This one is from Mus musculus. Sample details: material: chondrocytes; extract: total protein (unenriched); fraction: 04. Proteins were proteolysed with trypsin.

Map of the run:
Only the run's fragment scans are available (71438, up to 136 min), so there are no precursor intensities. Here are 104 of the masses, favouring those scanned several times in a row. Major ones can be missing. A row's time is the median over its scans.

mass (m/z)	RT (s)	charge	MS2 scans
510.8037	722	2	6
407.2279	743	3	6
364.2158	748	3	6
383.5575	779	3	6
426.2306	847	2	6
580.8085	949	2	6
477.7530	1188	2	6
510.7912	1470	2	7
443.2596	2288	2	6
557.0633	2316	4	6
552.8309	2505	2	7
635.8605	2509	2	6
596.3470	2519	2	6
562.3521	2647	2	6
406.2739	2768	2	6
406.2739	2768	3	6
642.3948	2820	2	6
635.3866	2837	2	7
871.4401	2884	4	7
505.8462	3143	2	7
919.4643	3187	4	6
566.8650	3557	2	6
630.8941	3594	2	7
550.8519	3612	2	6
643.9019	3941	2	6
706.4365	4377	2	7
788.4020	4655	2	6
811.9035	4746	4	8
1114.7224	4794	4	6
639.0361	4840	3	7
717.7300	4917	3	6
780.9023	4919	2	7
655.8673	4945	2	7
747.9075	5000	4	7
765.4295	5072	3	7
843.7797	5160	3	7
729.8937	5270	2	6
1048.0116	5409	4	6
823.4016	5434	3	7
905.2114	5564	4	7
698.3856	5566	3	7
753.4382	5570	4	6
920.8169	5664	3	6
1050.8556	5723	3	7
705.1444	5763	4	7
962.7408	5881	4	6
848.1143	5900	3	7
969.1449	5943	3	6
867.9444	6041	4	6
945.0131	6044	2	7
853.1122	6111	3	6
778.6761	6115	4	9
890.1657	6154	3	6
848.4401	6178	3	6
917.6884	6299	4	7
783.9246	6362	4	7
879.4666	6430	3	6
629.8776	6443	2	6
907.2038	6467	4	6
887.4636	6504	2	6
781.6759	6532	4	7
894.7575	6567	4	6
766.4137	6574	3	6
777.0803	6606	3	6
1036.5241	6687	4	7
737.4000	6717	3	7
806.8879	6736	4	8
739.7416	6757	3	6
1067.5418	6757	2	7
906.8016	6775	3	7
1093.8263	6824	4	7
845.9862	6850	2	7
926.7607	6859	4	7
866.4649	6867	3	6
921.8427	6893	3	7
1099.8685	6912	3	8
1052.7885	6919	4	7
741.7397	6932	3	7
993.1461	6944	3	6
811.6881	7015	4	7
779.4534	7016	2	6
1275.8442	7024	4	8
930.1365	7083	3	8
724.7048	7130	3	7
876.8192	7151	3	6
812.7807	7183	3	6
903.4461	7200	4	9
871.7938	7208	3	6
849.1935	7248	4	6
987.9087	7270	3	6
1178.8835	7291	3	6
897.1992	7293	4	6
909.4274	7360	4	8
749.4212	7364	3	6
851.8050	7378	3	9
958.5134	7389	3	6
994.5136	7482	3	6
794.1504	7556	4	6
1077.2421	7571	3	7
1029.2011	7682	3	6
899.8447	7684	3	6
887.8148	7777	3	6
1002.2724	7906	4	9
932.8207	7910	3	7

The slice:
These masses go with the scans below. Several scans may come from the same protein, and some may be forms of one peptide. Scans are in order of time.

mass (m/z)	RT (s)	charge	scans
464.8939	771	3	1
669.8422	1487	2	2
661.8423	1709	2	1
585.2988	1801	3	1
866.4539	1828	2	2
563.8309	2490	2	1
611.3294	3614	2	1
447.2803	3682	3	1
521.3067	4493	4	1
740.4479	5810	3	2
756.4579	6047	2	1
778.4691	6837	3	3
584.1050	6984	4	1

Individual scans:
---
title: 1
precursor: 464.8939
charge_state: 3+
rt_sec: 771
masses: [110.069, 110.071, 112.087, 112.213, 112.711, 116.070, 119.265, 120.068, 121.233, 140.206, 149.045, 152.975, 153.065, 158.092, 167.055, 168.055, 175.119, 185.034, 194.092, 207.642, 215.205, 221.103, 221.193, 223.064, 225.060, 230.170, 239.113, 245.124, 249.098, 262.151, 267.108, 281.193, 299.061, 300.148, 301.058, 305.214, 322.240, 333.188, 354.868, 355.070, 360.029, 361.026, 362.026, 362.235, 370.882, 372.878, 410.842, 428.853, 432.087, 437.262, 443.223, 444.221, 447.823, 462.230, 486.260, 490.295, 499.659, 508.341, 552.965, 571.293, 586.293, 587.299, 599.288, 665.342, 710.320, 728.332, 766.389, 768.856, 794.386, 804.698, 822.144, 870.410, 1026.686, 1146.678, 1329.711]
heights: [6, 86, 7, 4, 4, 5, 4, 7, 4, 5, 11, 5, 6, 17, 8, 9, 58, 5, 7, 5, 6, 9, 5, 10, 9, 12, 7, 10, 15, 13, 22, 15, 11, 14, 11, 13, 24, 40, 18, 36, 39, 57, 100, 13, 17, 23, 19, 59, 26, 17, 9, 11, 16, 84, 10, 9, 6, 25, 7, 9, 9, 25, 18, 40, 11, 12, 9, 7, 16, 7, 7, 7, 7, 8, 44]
Peak annotations: 175.119 = y1 | 262.151 = y2 | 333.188 = y3 | 462.230 = y4 | 599.288 = y5 | 300.148 = y5++ | 728.332 = y6 | 362.235 = b1 | 665.342 = b4 | 794.386 = b5 | 158.092 = y1-NH3 | 245.124 = y2-NH3 | 444.221 = y4-H2O | 710.320 = y6-H2O | 766.389 = a5 | 110.071 = H immonium | 112.087 = R-NH3 immonium | 305.214 = tag ion
Best candidate: (+304.21)-GTSDEHEASR
Estimated probability: 99%
Not ruled out: nothing close
Protein: Katanin p60 ATPase-containing subunit A-like 1 (Katnal1, Q8K0T4)

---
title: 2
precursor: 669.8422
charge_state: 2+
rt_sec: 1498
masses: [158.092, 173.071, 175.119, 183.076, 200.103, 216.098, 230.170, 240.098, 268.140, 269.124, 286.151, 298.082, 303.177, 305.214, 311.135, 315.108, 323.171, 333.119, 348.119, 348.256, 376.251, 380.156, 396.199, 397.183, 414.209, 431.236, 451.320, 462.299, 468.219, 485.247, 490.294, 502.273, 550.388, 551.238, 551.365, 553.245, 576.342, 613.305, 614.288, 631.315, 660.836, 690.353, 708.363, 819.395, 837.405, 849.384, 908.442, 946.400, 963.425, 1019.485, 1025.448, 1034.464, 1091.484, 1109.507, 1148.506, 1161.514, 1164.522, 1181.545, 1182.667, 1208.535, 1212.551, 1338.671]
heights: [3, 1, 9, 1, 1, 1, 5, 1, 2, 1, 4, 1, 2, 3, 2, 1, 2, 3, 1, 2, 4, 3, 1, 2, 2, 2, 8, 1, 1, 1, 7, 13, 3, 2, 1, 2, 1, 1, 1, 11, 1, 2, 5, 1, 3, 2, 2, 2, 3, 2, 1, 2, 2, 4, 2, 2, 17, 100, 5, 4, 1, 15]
Peak annotations: 175.119 = y1 | 303.177 = y2 | 431.236 = y3 | 502.273 = y4 | 631.315 = y5 | 849.384 = y6 | 963.425 = y7 | 376.251 = b1 | 490.294 = b2 | 708.363 = b3 | 837.405 = b4 | 908.442 = b5 | 158.092 = y1-NH3 | 286.151 = y2-NH3 | 414.209 = y3-NH3 | 485.247 = y4-NH3 | 613.305 = y5-H2O | 614.288 = y5-NH3 | 946.400 = y7-NH3 | 690.353 = b3-H2O | 819.395 = b4-H2O | 348.256 = a1 | 462.299 = a2 | 660.836 = p-H2O++ | 1338.671 = p | 305.214 = tag ion
Best candidate: (+304.21)-ANW(+31.99)EAQQR
Estimated probability: 90%
Not ruled out: nothing close
Protein: Septin-7 (Septin7, O55131)

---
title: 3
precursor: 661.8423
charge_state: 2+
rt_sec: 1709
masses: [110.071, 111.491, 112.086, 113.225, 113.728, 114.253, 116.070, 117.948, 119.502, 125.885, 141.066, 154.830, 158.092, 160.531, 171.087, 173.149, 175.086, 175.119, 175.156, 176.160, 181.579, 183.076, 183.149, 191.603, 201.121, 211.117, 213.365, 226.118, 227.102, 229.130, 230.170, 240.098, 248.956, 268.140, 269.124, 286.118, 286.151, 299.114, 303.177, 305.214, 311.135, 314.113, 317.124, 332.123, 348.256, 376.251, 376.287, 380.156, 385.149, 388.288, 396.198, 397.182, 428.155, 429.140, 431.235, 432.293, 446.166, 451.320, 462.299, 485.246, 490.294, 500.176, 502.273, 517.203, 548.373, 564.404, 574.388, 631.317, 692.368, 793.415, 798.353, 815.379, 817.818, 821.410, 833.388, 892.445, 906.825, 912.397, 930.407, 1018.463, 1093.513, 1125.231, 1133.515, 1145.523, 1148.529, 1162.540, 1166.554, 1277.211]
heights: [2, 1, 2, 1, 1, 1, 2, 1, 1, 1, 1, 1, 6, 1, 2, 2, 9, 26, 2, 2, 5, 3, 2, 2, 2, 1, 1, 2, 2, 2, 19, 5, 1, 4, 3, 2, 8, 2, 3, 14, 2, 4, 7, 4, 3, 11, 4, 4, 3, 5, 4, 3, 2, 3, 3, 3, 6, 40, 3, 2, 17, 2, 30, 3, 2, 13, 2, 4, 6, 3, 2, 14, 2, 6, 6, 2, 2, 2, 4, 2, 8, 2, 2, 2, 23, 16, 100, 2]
Against scan 2, this peptide measures about 16.00 Da lighter. Recurring here: scan 2's b1, b2, y1, y2, y3, y4 and y5. Moved by the same mass: scan 2's b3 to 692.368, b4 to 821.410, b5 to 892.445, y6 to 833.388.
Peak annotations: 175.119 = y1 | 303.177 = y2 | 431.235 = y3 | 502.273 = y4 | 631.317 = y5 | 833.388 = y6 | 376.251 = b1 | 490.294 = b2 | 692.368 = b3 | 821.410 = b4 | 892.445 = b5 | 158.092 = y1-NH3 | 286.151 = y2-NH3 | 485.246 = y4-NH3 | 815.379 = y6-H2O | 930.407 = y7-NH3 | 348.256 = a1 | 462.299 = a2 | 793.415 = a4 | 428.155 = int. NW(+15.99)E-H2O | 446.166 = int. NW(+15.99)E | 517.203 = int. NW(+15.99)EA | 112.086 = R-NH3 immonium | 305.214 = tag ion
Best candidate: (+304.21)-ANW(+15.99)EAQQR
Estimated probability: 90%
Not ruled out: nothing close
Protein: Septin-7 (Septin7, O55131)

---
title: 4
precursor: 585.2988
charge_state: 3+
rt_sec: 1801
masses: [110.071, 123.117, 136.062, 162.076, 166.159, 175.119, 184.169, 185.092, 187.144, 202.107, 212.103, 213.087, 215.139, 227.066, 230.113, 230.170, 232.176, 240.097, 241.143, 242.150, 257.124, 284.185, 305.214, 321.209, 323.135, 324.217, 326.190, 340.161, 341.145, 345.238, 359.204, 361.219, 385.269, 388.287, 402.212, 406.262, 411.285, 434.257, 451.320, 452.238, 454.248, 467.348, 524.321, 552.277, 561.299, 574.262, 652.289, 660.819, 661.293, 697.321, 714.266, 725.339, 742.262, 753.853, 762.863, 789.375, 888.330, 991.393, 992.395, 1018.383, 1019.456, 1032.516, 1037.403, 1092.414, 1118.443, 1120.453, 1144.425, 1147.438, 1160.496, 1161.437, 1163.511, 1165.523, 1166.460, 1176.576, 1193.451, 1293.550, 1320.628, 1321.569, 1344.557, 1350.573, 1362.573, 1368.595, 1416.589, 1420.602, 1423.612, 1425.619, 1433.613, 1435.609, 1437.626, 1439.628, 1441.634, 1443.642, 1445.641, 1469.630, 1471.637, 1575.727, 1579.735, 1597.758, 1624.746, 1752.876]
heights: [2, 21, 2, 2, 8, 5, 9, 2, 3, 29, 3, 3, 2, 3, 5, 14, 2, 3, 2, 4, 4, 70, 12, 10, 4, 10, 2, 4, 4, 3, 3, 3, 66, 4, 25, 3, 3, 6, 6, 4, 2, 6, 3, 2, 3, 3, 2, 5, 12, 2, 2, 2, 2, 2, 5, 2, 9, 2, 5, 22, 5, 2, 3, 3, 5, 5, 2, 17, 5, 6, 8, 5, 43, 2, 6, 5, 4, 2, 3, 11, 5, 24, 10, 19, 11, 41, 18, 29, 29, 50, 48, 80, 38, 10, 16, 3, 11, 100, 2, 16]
Peak annotations: none made
Best candidate: no reliable match

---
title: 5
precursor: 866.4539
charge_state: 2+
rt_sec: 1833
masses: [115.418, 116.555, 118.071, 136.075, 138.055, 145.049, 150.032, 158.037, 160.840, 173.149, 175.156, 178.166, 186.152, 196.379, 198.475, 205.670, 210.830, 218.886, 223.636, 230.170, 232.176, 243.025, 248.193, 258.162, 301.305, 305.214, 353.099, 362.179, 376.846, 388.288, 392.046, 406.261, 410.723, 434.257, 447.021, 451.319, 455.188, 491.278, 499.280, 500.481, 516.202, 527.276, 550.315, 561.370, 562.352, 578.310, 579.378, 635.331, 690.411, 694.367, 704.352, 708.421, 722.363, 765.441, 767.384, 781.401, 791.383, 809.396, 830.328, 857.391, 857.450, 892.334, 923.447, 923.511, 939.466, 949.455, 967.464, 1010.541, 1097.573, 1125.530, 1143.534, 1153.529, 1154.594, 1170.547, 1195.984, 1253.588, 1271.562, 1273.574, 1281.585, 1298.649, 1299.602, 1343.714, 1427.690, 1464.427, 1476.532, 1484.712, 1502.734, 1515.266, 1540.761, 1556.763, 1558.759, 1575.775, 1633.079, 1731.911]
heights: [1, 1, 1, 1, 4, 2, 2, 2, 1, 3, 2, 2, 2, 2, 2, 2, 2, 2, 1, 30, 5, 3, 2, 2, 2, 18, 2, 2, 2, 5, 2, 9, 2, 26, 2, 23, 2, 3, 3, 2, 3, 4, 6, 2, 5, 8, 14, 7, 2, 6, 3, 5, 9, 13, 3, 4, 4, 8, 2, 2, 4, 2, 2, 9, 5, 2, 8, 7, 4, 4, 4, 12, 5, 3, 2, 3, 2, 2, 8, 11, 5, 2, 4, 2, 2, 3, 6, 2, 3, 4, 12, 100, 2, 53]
Peak annotations: 451.319 = y1 | 579.378 = y2 | 708.421 = y3 | 765.441 = y4 | 923.511 = y6 | 1010.541 = y7 | 1097.573 = y8 | 1154.594 = y9 | 1298.649 = y11 | 434.257 = b1 | 491.278 = b2 | 578.310 = b3 | 635.331 = b4 | 722.363 = b5 | 809.396 = b6 | 967.464 = b8 | 1153.529 = b10 | 1281.585 = b11 | 561.370 = y2-H2O | 562.352 = y2-NH3 | 690.411 = y3-H2O | 704.352 = b5-H2O | 791.383 = b6-H2O | 949.455 = b8-H2O | 406.261 = a1 | 550.315 = a3 | 694.367 = a5 | 781.401 = a6 | 939.466 = a8 | 1125.530 = a10 | 1253.588 = a11 | 857.450 = p-H2O++ | 305.214 = tag ion
Best candidate: (+304.21)-EGSGSSGTGEQK(+304.21)
Estimated probability: 99%
Not ruled out: nothing close
Protein: Stress-70 protein, mitochondrial (Hspa9, P38647)

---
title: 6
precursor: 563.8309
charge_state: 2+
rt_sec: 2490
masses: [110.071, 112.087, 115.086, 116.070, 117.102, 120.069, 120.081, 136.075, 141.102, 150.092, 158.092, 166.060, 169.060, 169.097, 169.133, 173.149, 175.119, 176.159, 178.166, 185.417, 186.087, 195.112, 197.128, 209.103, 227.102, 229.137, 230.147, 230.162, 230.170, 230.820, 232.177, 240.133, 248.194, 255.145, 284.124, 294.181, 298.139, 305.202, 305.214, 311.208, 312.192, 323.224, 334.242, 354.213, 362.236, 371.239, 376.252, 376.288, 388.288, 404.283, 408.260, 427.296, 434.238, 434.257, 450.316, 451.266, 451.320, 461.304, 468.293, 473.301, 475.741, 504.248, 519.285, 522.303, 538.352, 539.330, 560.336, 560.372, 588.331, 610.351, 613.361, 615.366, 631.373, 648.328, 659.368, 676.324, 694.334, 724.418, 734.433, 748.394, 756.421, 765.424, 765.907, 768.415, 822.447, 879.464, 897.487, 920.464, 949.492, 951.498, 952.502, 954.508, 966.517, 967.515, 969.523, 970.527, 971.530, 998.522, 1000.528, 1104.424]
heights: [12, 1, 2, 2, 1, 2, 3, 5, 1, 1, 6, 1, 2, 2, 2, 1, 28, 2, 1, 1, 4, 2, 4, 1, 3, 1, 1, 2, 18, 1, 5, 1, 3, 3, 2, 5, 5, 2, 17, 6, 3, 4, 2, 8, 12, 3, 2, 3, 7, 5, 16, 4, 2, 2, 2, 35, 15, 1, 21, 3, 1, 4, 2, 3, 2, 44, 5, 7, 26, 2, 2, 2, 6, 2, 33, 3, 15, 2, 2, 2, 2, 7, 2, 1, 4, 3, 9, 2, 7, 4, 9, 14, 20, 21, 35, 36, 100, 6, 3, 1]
Peak annotations: 175.119 = y1 | 371.239 = y3 | 468.293 = y4 | 539.330 = y5 | 765.424 = y7 | 362.236 = b1 | 588.331 = b3 | 659.368 = b4 | 756.421 = b5 | 158.092 = y1-NH3 | 354.213 = y3-NH3 | 451.266 = y4-NH3 | 522.303 = y5-NH3 | 748.394 = y7-NH3 | 334.242 = a1 | 560.336 = a3 | 631.373 = a4 | 294.181 = int. PPV | 298.139 = int. PEA | 112.087 = R-NH3 immonium | 305.214 = tag ion
Best candidate: (+304.21)-GPEAPPVR
Estimated probability: 98%
Not ruled out: nothing close
Protein: DEAH (Asp-Glu-Ala-His) box polypeptide 37 (Dhx37, Q6NZL1)

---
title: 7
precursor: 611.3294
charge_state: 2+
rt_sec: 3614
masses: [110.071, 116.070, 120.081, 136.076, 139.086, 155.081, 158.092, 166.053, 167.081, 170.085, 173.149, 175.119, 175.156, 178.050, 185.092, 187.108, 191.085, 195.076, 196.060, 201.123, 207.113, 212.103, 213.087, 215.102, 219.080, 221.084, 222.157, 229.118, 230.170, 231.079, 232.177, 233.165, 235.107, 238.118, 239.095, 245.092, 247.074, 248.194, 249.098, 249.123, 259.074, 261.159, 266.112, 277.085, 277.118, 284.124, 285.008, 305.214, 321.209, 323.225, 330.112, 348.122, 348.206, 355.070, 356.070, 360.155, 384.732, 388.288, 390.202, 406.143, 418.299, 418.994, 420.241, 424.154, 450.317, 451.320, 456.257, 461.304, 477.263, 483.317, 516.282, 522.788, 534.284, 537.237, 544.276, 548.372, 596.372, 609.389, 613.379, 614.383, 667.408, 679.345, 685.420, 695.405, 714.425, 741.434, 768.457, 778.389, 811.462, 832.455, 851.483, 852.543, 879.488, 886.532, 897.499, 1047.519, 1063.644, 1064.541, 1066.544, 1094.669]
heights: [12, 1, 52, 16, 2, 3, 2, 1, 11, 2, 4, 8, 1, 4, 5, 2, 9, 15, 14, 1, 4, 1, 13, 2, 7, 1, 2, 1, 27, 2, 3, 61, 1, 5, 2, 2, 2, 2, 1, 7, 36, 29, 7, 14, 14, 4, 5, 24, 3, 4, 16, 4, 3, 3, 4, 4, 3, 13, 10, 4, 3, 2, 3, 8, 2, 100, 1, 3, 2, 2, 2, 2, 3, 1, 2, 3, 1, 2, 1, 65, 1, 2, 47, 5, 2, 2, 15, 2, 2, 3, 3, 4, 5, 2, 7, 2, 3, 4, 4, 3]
Peak annotations: 451.320 = y1 | 614.383 = y2 | 685.420 = y3 | 832.455 = y4 | 261.159 = b2 | 390.202 = b3 | 537.237 = b4 | 596.372 = y2-H2O | 667.408 = y3-H2O | 768.457 = y4-CH4SO | 897.499 = y5-CH4SO | 544.276 = b5-CH4SO | 233.165 = a2 | 191.085 = int. M(+15.99)A-CO | 207.113 = int. AY-CO | 219.080 = int. M(+15.99)A | 235.107 = int. AY | 249.123 = int. FE-CO | 259.074 = int. EM(+15.99)-H2O | 277.085 = int. EM(+15.99) | 277.118 = int. FE | 330.112 = int. EM(+15.99)A-H2O | 348.122 = int. EM(+15.99)A | 406.143 = int. FEM(+15.99)-H2O | 424.154 = int. FEM(+15.99) | 120.081 = F immonium | 136.076 = Y immonium | 305.214 = tag ion
Best candidate: LFEM(+15.99)AYK(+304.21)
Estimated probability: 98%
Not ruled out: nothing close
Protein: Stress-70 protein, mitochondrial (Hspa9, P38647)

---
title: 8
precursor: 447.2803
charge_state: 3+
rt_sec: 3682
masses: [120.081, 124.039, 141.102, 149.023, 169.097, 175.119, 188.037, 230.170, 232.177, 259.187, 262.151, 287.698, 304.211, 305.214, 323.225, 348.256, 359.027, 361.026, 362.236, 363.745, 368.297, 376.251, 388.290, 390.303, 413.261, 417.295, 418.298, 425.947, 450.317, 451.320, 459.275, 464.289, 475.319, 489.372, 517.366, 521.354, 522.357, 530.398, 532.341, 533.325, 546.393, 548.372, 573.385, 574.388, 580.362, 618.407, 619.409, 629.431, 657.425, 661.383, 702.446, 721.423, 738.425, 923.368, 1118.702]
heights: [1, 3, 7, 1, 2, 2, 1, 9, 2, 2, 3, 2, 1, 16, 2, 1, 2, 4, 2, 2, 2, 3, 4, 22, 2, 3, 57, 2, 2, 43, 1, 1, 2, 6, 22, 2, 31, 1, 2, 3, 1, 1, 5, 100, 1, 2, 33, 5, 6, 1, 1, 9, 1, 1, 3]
Peak annotations: 451.320 = y1 | 522.357 = y2 | 619.409 = y3 | 418.298 = b1 | 517.366 = b2 | 574.388 = b3 | 721.423 = b4 | 702.446 = y4-CH4SO | 657.425 = b4-CH4SO | 390.303 = a1 | 489.372 = a2 | 546.393 = a3 | 425.947 = p-CH4SO+++ | 141.102 = int. PA-CO | 169.097 = int. PA | 305.214 = tag ion
Best candidate: (+304.21)-LVGM(+15.99)PAK(+304.21)
Estimated probability: 99%
Not ruled out: nothing close
Protein: Stress-70 protein, mitochondrial (Hspa9, P38647)

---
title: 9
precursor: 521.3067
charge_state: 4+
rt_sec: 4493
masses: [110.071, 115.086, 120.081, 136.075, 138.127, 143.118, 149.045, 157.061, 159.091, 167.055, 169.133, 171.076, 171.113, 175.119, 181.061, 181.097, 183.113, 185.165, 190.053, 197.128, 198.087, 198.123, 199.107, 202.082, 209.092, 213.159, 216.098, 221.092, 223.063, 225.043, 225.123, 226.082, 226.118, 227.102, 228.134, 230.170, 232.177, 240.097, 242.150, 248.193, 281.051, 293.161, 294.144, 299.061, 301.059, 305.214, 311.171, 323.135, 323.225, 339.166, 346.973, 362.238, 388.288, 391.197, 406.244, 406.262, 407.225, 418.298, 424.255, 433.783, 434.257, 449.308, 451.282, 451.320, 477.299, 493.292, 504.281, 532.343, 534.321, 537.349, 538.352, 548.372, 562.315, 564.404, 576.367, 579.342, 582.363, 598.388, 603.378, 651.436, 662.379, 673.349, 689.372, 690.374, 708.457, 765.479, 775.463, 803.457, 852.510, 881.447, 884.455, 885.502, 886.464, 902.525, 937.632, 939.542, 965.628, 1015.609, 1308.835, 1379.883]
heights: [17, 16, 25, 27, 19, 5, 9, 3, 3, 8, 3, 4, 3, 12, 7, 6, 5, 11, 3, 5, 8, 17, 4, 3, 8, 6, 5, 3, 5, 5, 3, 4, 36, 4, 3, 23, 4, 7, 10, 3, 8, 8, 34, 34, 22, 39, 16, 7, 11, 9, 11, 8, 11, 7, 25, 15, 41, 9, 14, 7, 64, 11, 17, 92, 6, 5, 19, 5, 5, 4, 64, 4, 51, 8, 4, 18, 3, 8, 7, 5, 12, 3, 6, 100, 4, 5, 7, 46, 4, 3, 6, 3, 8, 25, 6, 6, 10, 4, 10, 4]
Peak annotations: 451.320 = y1 | 538.352 = y2 | 651.436 = y3 | 708.457 = y4 | 765.479 = y5 | 852.510 = y6 | 939.542 = y7 | 434.257 = b1 | 562.315 = b2 | 690.374 = b3 | 803.457 = b4 | 902.525 = b5 | 1015.609 = b6 | 673.349 = b3-NH3 | 885.502 = b5-NH3 | 406.262 = a1 | 534.321 = a2 | 662.379 = a3 | 775.463 = a4 | 202.082 = int. SGG | 228.134 = int. GGL | 305.214 = tag ion
Best candidate: (+304.21)-EQQIVIQSSGGLSK(+304.21)
Estimated probability: 99%
Not ruled out: nothing close
Protein: Stress-70 protein, mitochondrial (Hspa9, P38647)

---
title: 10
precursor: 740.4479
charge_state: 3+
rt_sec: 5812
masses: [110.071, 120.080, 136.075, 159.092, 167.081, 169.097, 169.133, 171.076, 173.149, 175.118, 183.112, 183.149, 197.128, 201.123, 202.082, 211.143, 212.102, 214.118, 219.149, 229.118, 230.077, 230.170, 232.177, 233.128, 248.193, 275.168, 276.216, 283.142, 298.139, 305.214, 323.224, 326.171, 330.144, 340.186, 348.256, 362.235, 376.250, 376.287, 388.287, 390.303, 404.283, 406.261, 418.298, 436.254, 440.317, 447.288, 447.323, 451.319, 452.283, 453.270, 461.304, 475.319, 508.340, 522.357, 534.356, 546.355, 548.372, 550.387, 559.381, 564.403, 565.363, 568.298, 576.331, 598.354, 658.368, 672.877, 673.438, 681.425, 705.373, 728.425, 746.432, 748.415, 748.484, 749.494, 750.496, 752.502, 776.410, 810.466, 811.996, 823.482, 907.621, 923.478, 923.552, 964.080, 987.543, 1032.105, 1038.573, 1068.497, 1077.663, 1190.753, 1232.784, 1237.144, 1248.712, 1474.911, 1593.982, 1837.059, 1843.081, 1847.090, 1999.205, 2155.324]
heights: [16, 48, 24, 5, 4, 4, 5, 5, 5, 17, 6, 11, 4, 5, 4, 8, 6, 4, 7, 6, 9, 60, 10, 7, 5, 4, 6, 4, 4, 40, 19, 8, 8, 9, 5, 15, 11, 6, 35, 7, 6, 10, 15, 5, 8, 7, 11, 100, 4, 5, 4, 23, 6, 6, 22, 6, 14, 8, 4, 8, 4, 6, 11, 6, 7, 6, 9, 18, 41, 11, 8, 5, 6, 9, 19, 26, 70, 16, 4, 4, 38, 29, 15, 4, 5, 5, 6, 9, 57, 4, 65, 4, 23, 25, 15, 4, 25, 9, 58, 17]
Peak annotations: 451.319 = y1 | 598.354 = y2 | 987.543 = y5 | 362.235 = b1 | 475.319 = b2 | 907.621 = b3 | 559.381 = b5++ | 1232.784 = b6 | 673.438 = b7++ | 1474.911 = b8 | 534.356 = y2-CH4SO | 681.425 = y3-CH4SO | 810.466 = y4-CH4SO | 923.552 = y5-CH4SO | 1038.573 = y6-CH4SO | 1248.712 = y8-CH4SO | 447.323 = a2 | 326.171 = int. PLD | 568.298 = int. PLDIE | 120.080 = F immonium | 305.214 = tag ion
Best candidate: (+304.21)-GLK(+304.21)PLDIEFM(+15.99)K(+304.21)
Estimated probability: 99%
Not ruled out: nothing close
Protein: Septin-7 (Septin7, O55131)

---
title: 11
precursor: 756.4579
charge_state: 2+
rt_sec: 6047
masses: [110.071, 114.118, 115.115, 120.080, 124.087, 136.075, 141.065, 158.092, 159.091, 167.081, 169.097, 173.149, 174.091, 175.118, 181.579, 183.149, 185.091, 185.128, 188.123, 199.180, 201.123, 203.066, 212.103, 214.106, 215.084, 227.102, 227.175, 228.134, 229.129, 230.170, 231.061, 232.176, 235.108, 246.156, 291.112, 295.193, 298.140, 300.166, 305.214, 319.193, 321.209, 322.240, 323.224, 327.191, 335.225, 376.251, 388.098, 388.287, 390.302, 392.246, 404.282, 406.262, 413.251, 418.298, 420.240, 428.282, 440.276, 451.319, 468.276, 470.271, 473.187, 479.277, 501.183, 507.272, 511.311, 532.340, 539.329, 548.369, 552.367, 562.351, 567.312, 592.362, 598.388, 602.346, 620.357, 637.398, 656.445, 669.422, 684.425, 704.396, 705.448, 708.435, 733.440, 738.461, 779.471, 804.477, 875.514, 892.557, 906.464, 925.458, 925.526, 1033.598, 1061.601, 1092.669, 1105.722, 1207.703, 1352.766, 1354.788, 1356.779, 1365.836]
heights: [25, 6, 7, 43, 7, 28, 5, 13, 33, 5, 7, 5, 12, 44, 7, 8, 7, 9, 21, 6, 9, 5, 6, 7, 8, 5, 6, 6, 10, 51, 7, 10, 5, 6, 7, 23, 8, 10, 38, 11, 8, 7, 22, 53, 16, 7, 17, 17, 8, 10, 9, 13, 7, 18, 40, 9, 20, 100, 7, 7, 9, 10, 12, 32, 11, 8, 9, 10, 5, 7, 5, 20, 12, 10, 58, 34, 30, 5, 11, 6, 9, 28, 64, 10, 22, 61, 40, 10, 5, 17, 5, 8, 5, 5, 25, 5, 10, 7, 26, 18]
Peak annotations: 451.319 = y1 | 637.398 = y2 | 708.435 = y3 | 779.471 = y4 | 892.557 = y5 | 1092.669 = y7 | 420.240 = b1 | 507.272 = b2 | 620.357 = b3 | 733.440 = b4 | 804.477 = b5 | 875.514 = b6 | 1061.601 = b7 | 602.346 = b3-H2O | 392.246 = a1 | 479.277 = a2 | 592.362 = a3 | 705.448 = a4 | 1033.598 = a7 | 159.091 = W immonium | 305.214 = tag ion
Best candidate: (+304.21)-DSLLAAWK(+304.21)
Estimated probability: 99%
Not ruled out: nothing close
Protein: DEAH (Asp-Glu-Ala-His) box polypeptide 37 (Dhx37, Q6NZL1)

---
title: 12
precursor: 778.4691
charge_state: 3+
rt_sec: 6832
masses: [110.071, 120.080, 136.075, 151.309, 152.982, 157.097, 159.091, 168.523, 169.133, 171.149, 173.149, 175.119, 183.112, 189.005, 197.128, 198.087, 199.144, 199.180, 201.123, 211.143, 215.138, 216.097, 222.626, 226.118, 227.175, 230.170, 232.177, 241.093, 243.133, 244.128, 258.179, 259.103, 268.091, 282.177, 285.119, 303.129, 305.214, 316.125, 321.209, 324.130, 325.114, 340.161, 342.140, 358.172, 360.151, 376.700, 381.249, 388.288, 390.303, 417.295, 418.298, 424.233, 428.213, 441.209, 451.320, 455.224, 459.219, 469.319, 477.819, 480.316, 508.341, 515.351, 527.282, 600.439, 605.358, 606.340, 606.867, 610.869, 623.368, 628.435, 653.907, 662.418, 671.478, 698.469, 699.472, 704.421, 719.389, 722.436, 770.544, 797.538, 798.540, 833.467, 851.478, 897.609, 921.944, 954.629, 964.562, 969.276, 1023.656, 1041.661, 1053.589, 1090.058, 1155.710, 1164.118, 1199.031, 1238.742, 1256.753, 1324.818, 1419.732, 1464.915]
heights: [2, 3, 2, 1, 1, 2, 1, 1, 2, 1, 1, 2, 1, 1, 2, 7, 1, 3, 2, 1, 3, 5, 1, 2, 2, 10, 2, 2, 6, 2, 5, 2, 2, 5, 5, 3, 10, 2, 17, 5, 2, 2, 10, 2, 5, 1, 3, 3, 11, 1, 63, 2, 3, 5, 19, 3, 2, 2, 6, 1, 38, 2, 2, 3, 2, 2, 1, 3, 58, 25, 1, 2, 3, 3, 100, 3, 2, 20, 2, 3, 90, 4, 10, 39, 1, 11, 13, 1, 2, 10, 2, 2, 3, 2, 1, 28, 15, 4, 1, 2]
Peak annotations: 451.320 = y1 | 508.341 = y2 | 623.368 = y3 | 722.436 = y4 | 851.478 = y5 | 964.562 = y6 | 418.298 = b1 | 515.351 = b2 | 628.435 = b3 | 699.472 = b4 | 798.540 = b5 | 897.609 = b6 | 954.629 = b7 | 1041.661 = b8 | 1155.710 = b9 | 1256.753 = b10 | 605.358 = y3-H2O | 606.340 = y3-NH3 | 704.421 = y4-H2O | 833.467 = y5-H2O | 1023.656 = b8-H2O | 1238.742 = b10-H2O | 1464.915 = b12-H2O | 390.303 = a1 | 600.439 = a3 | 671.478 = a4 | 770.544 = a5 | 157.097 = int. VG | 171.149 = int. VV-CO | 197.128 = int. TI-H2O | 198.087 = int. NT-H2O | 199.144 = int. VV | 199.180 = int. II-CO | 211.143 = int. PL | 215.138 = int. TI | 216.097 = int. NT | 226.118 = int. VGS-H2O | 227.175 = int. II | 241.093 = int. GSN-H2O | 243.133 = int. IE | 244.128 = int. VGS | 259.103 = int. GSN | 285.119 = int. SNT-H2O | 303.129 = int. SNT | 358.172 = int. VGSN | 360.151 = int. GSNT | 381.249 = int. PLAV | 480.316 = int. PLAVV | 305.214 = tag ion
Best candidate: (+304.21)-LPLAVVGSNTIIEVN(+0.98)GK(+304.21)
Estimated probability: 99%
Not ruled out: nothing close
Protein: Septin-7 (Septin7, O55131)

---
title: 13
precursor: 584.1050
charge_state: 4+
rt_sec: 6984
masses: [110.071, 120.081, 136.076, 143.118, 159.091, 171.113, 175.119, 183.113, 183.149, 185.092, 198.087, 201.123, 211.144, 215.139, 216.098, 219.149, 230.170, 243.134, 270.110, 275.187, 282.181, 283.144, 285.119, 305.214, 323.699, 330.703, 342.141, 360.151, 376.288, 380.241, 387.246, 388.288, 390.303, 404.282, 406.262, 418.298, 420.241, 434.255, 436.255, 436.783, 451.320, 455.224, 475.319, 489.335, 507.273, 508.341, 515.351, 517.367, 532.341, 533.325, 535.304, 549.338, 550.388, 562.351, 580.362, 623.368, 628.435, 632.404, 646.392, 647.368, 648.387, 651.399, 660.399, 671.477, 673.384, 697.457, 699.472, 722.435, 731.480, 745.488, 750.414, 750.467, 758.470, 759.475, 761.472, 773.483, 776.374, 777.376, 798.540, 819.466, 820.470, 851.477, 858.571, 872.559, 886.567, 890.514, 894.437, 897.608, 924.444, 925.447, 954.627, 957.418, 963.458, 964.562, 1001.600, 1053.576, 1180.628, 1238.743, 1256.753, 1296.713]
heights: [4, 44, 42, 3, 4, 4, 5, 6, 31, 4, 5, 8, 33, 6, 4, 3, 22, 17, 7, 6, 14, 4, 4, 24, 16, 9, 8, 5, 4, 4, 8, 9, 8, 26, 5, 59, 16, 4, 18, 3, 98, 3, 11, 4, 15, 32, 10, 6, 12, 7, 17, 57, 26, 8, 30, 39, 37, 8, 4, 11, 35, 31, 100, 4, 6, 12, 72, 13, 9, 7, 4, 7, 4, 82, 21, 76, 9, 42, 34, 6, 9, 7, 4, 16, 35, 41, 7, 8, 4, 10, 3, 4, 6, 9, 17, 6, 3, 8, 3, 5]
The same neutral mass as scan 12, in a different charge state, but 3 min later. The peaks in common include scan 12's b7, b10, y1, y2, y3, y4, y5 and y6.
Peak annotations: 451.320 = y1 | 508.341 = y2 | 623.368 = y3 | 722.435 = y4 | 851.477 = y5 | 964.562 = y6 | 418.298 = b1 | 515.351 = b2 | 628.435 = b3 | 699.472 = b4 | 798.540 = b5 | 897.608 = b6 | 954.627 = b7 | 1256.753 = b10 | 1238.743 = b10-H2O | 390.303 = a1 | 671.477 = a4 | 282.181 = int. PLA | 360.151 = int. GSNT | 305.214 = tag ion
Best candidate: (+304.21)-LPLAVVGSNTIIEVN(+0.98)GK(+304.21)
Estimated probability: 99%
Not ruled out: nothing close
Protein: Septin-7 (Septin7, O55131)

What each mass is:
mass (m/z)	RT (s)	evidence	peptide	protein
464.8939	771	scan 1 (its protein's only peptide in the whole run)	(+304.21)-GTSDEHEASR	Katnal1 (rests on one peptide)
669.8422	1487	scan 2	(+304.21)-ANW(+31.99)EAQQR	Septin7
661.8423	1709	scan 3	(+304.21)-ANW(+15.99)EAQQR	Septin7
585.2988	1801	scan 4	unlabelled	-
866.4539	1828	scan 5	(+304.21)-EGSGSSGTGEQK(+304.21)	Hspa9
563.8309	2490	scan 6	(+304.21)-GPEAPPVR	Dhx37
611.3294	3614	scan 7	LFEM(+15.99)AYK(+304.21)	Hspa9
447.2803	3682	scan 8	(+304.21)-LVGM(+15.99)PAK(+304.21)	Hspa9
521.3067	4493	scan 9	(+304.21)-EQQIVIQSSGGLSK(+304.21)	Hspa9
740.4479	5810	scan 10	(+304.21)-GLK(+304.21)PLDIEFM(+15.99)K(+304.21)	Septin7
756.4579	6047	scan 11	(+304.21)-DSLLAAWK(+304.21)	Dhx37
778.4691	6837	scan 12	(+304.21)-LPLAVVGSNTIIEVN(+0.98)GK(+304.21)	Septin7
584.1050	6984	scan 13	(+304.21)-LPLAVVGSNTIIEVN(+0.98)GK(+304.21)	Septin7

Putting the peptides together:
- Scans 2, 3, 10, 12 and 13: 3 peptides of Septin-7 (Septin7, O55131). These scans cover residues 170-180, 243-259 and 408-415 of its 436 residues.
- Scans 5, 7, 8 and 9: 4 peptides of Stress-70 protein, mitochondrial (Hspa9, P38647). These scans cover residues 100-106, 542-555, 647-653 and 660-671 of its 679 residues.
- Scans 6 and 11: 2 peptides of DEAH (Asp-Glu-Ala-His) box polypeptide 37 (Dhx37, Q6NZL1). These scans cover residues 23-30 and 1111-1118 of its 1150 residues.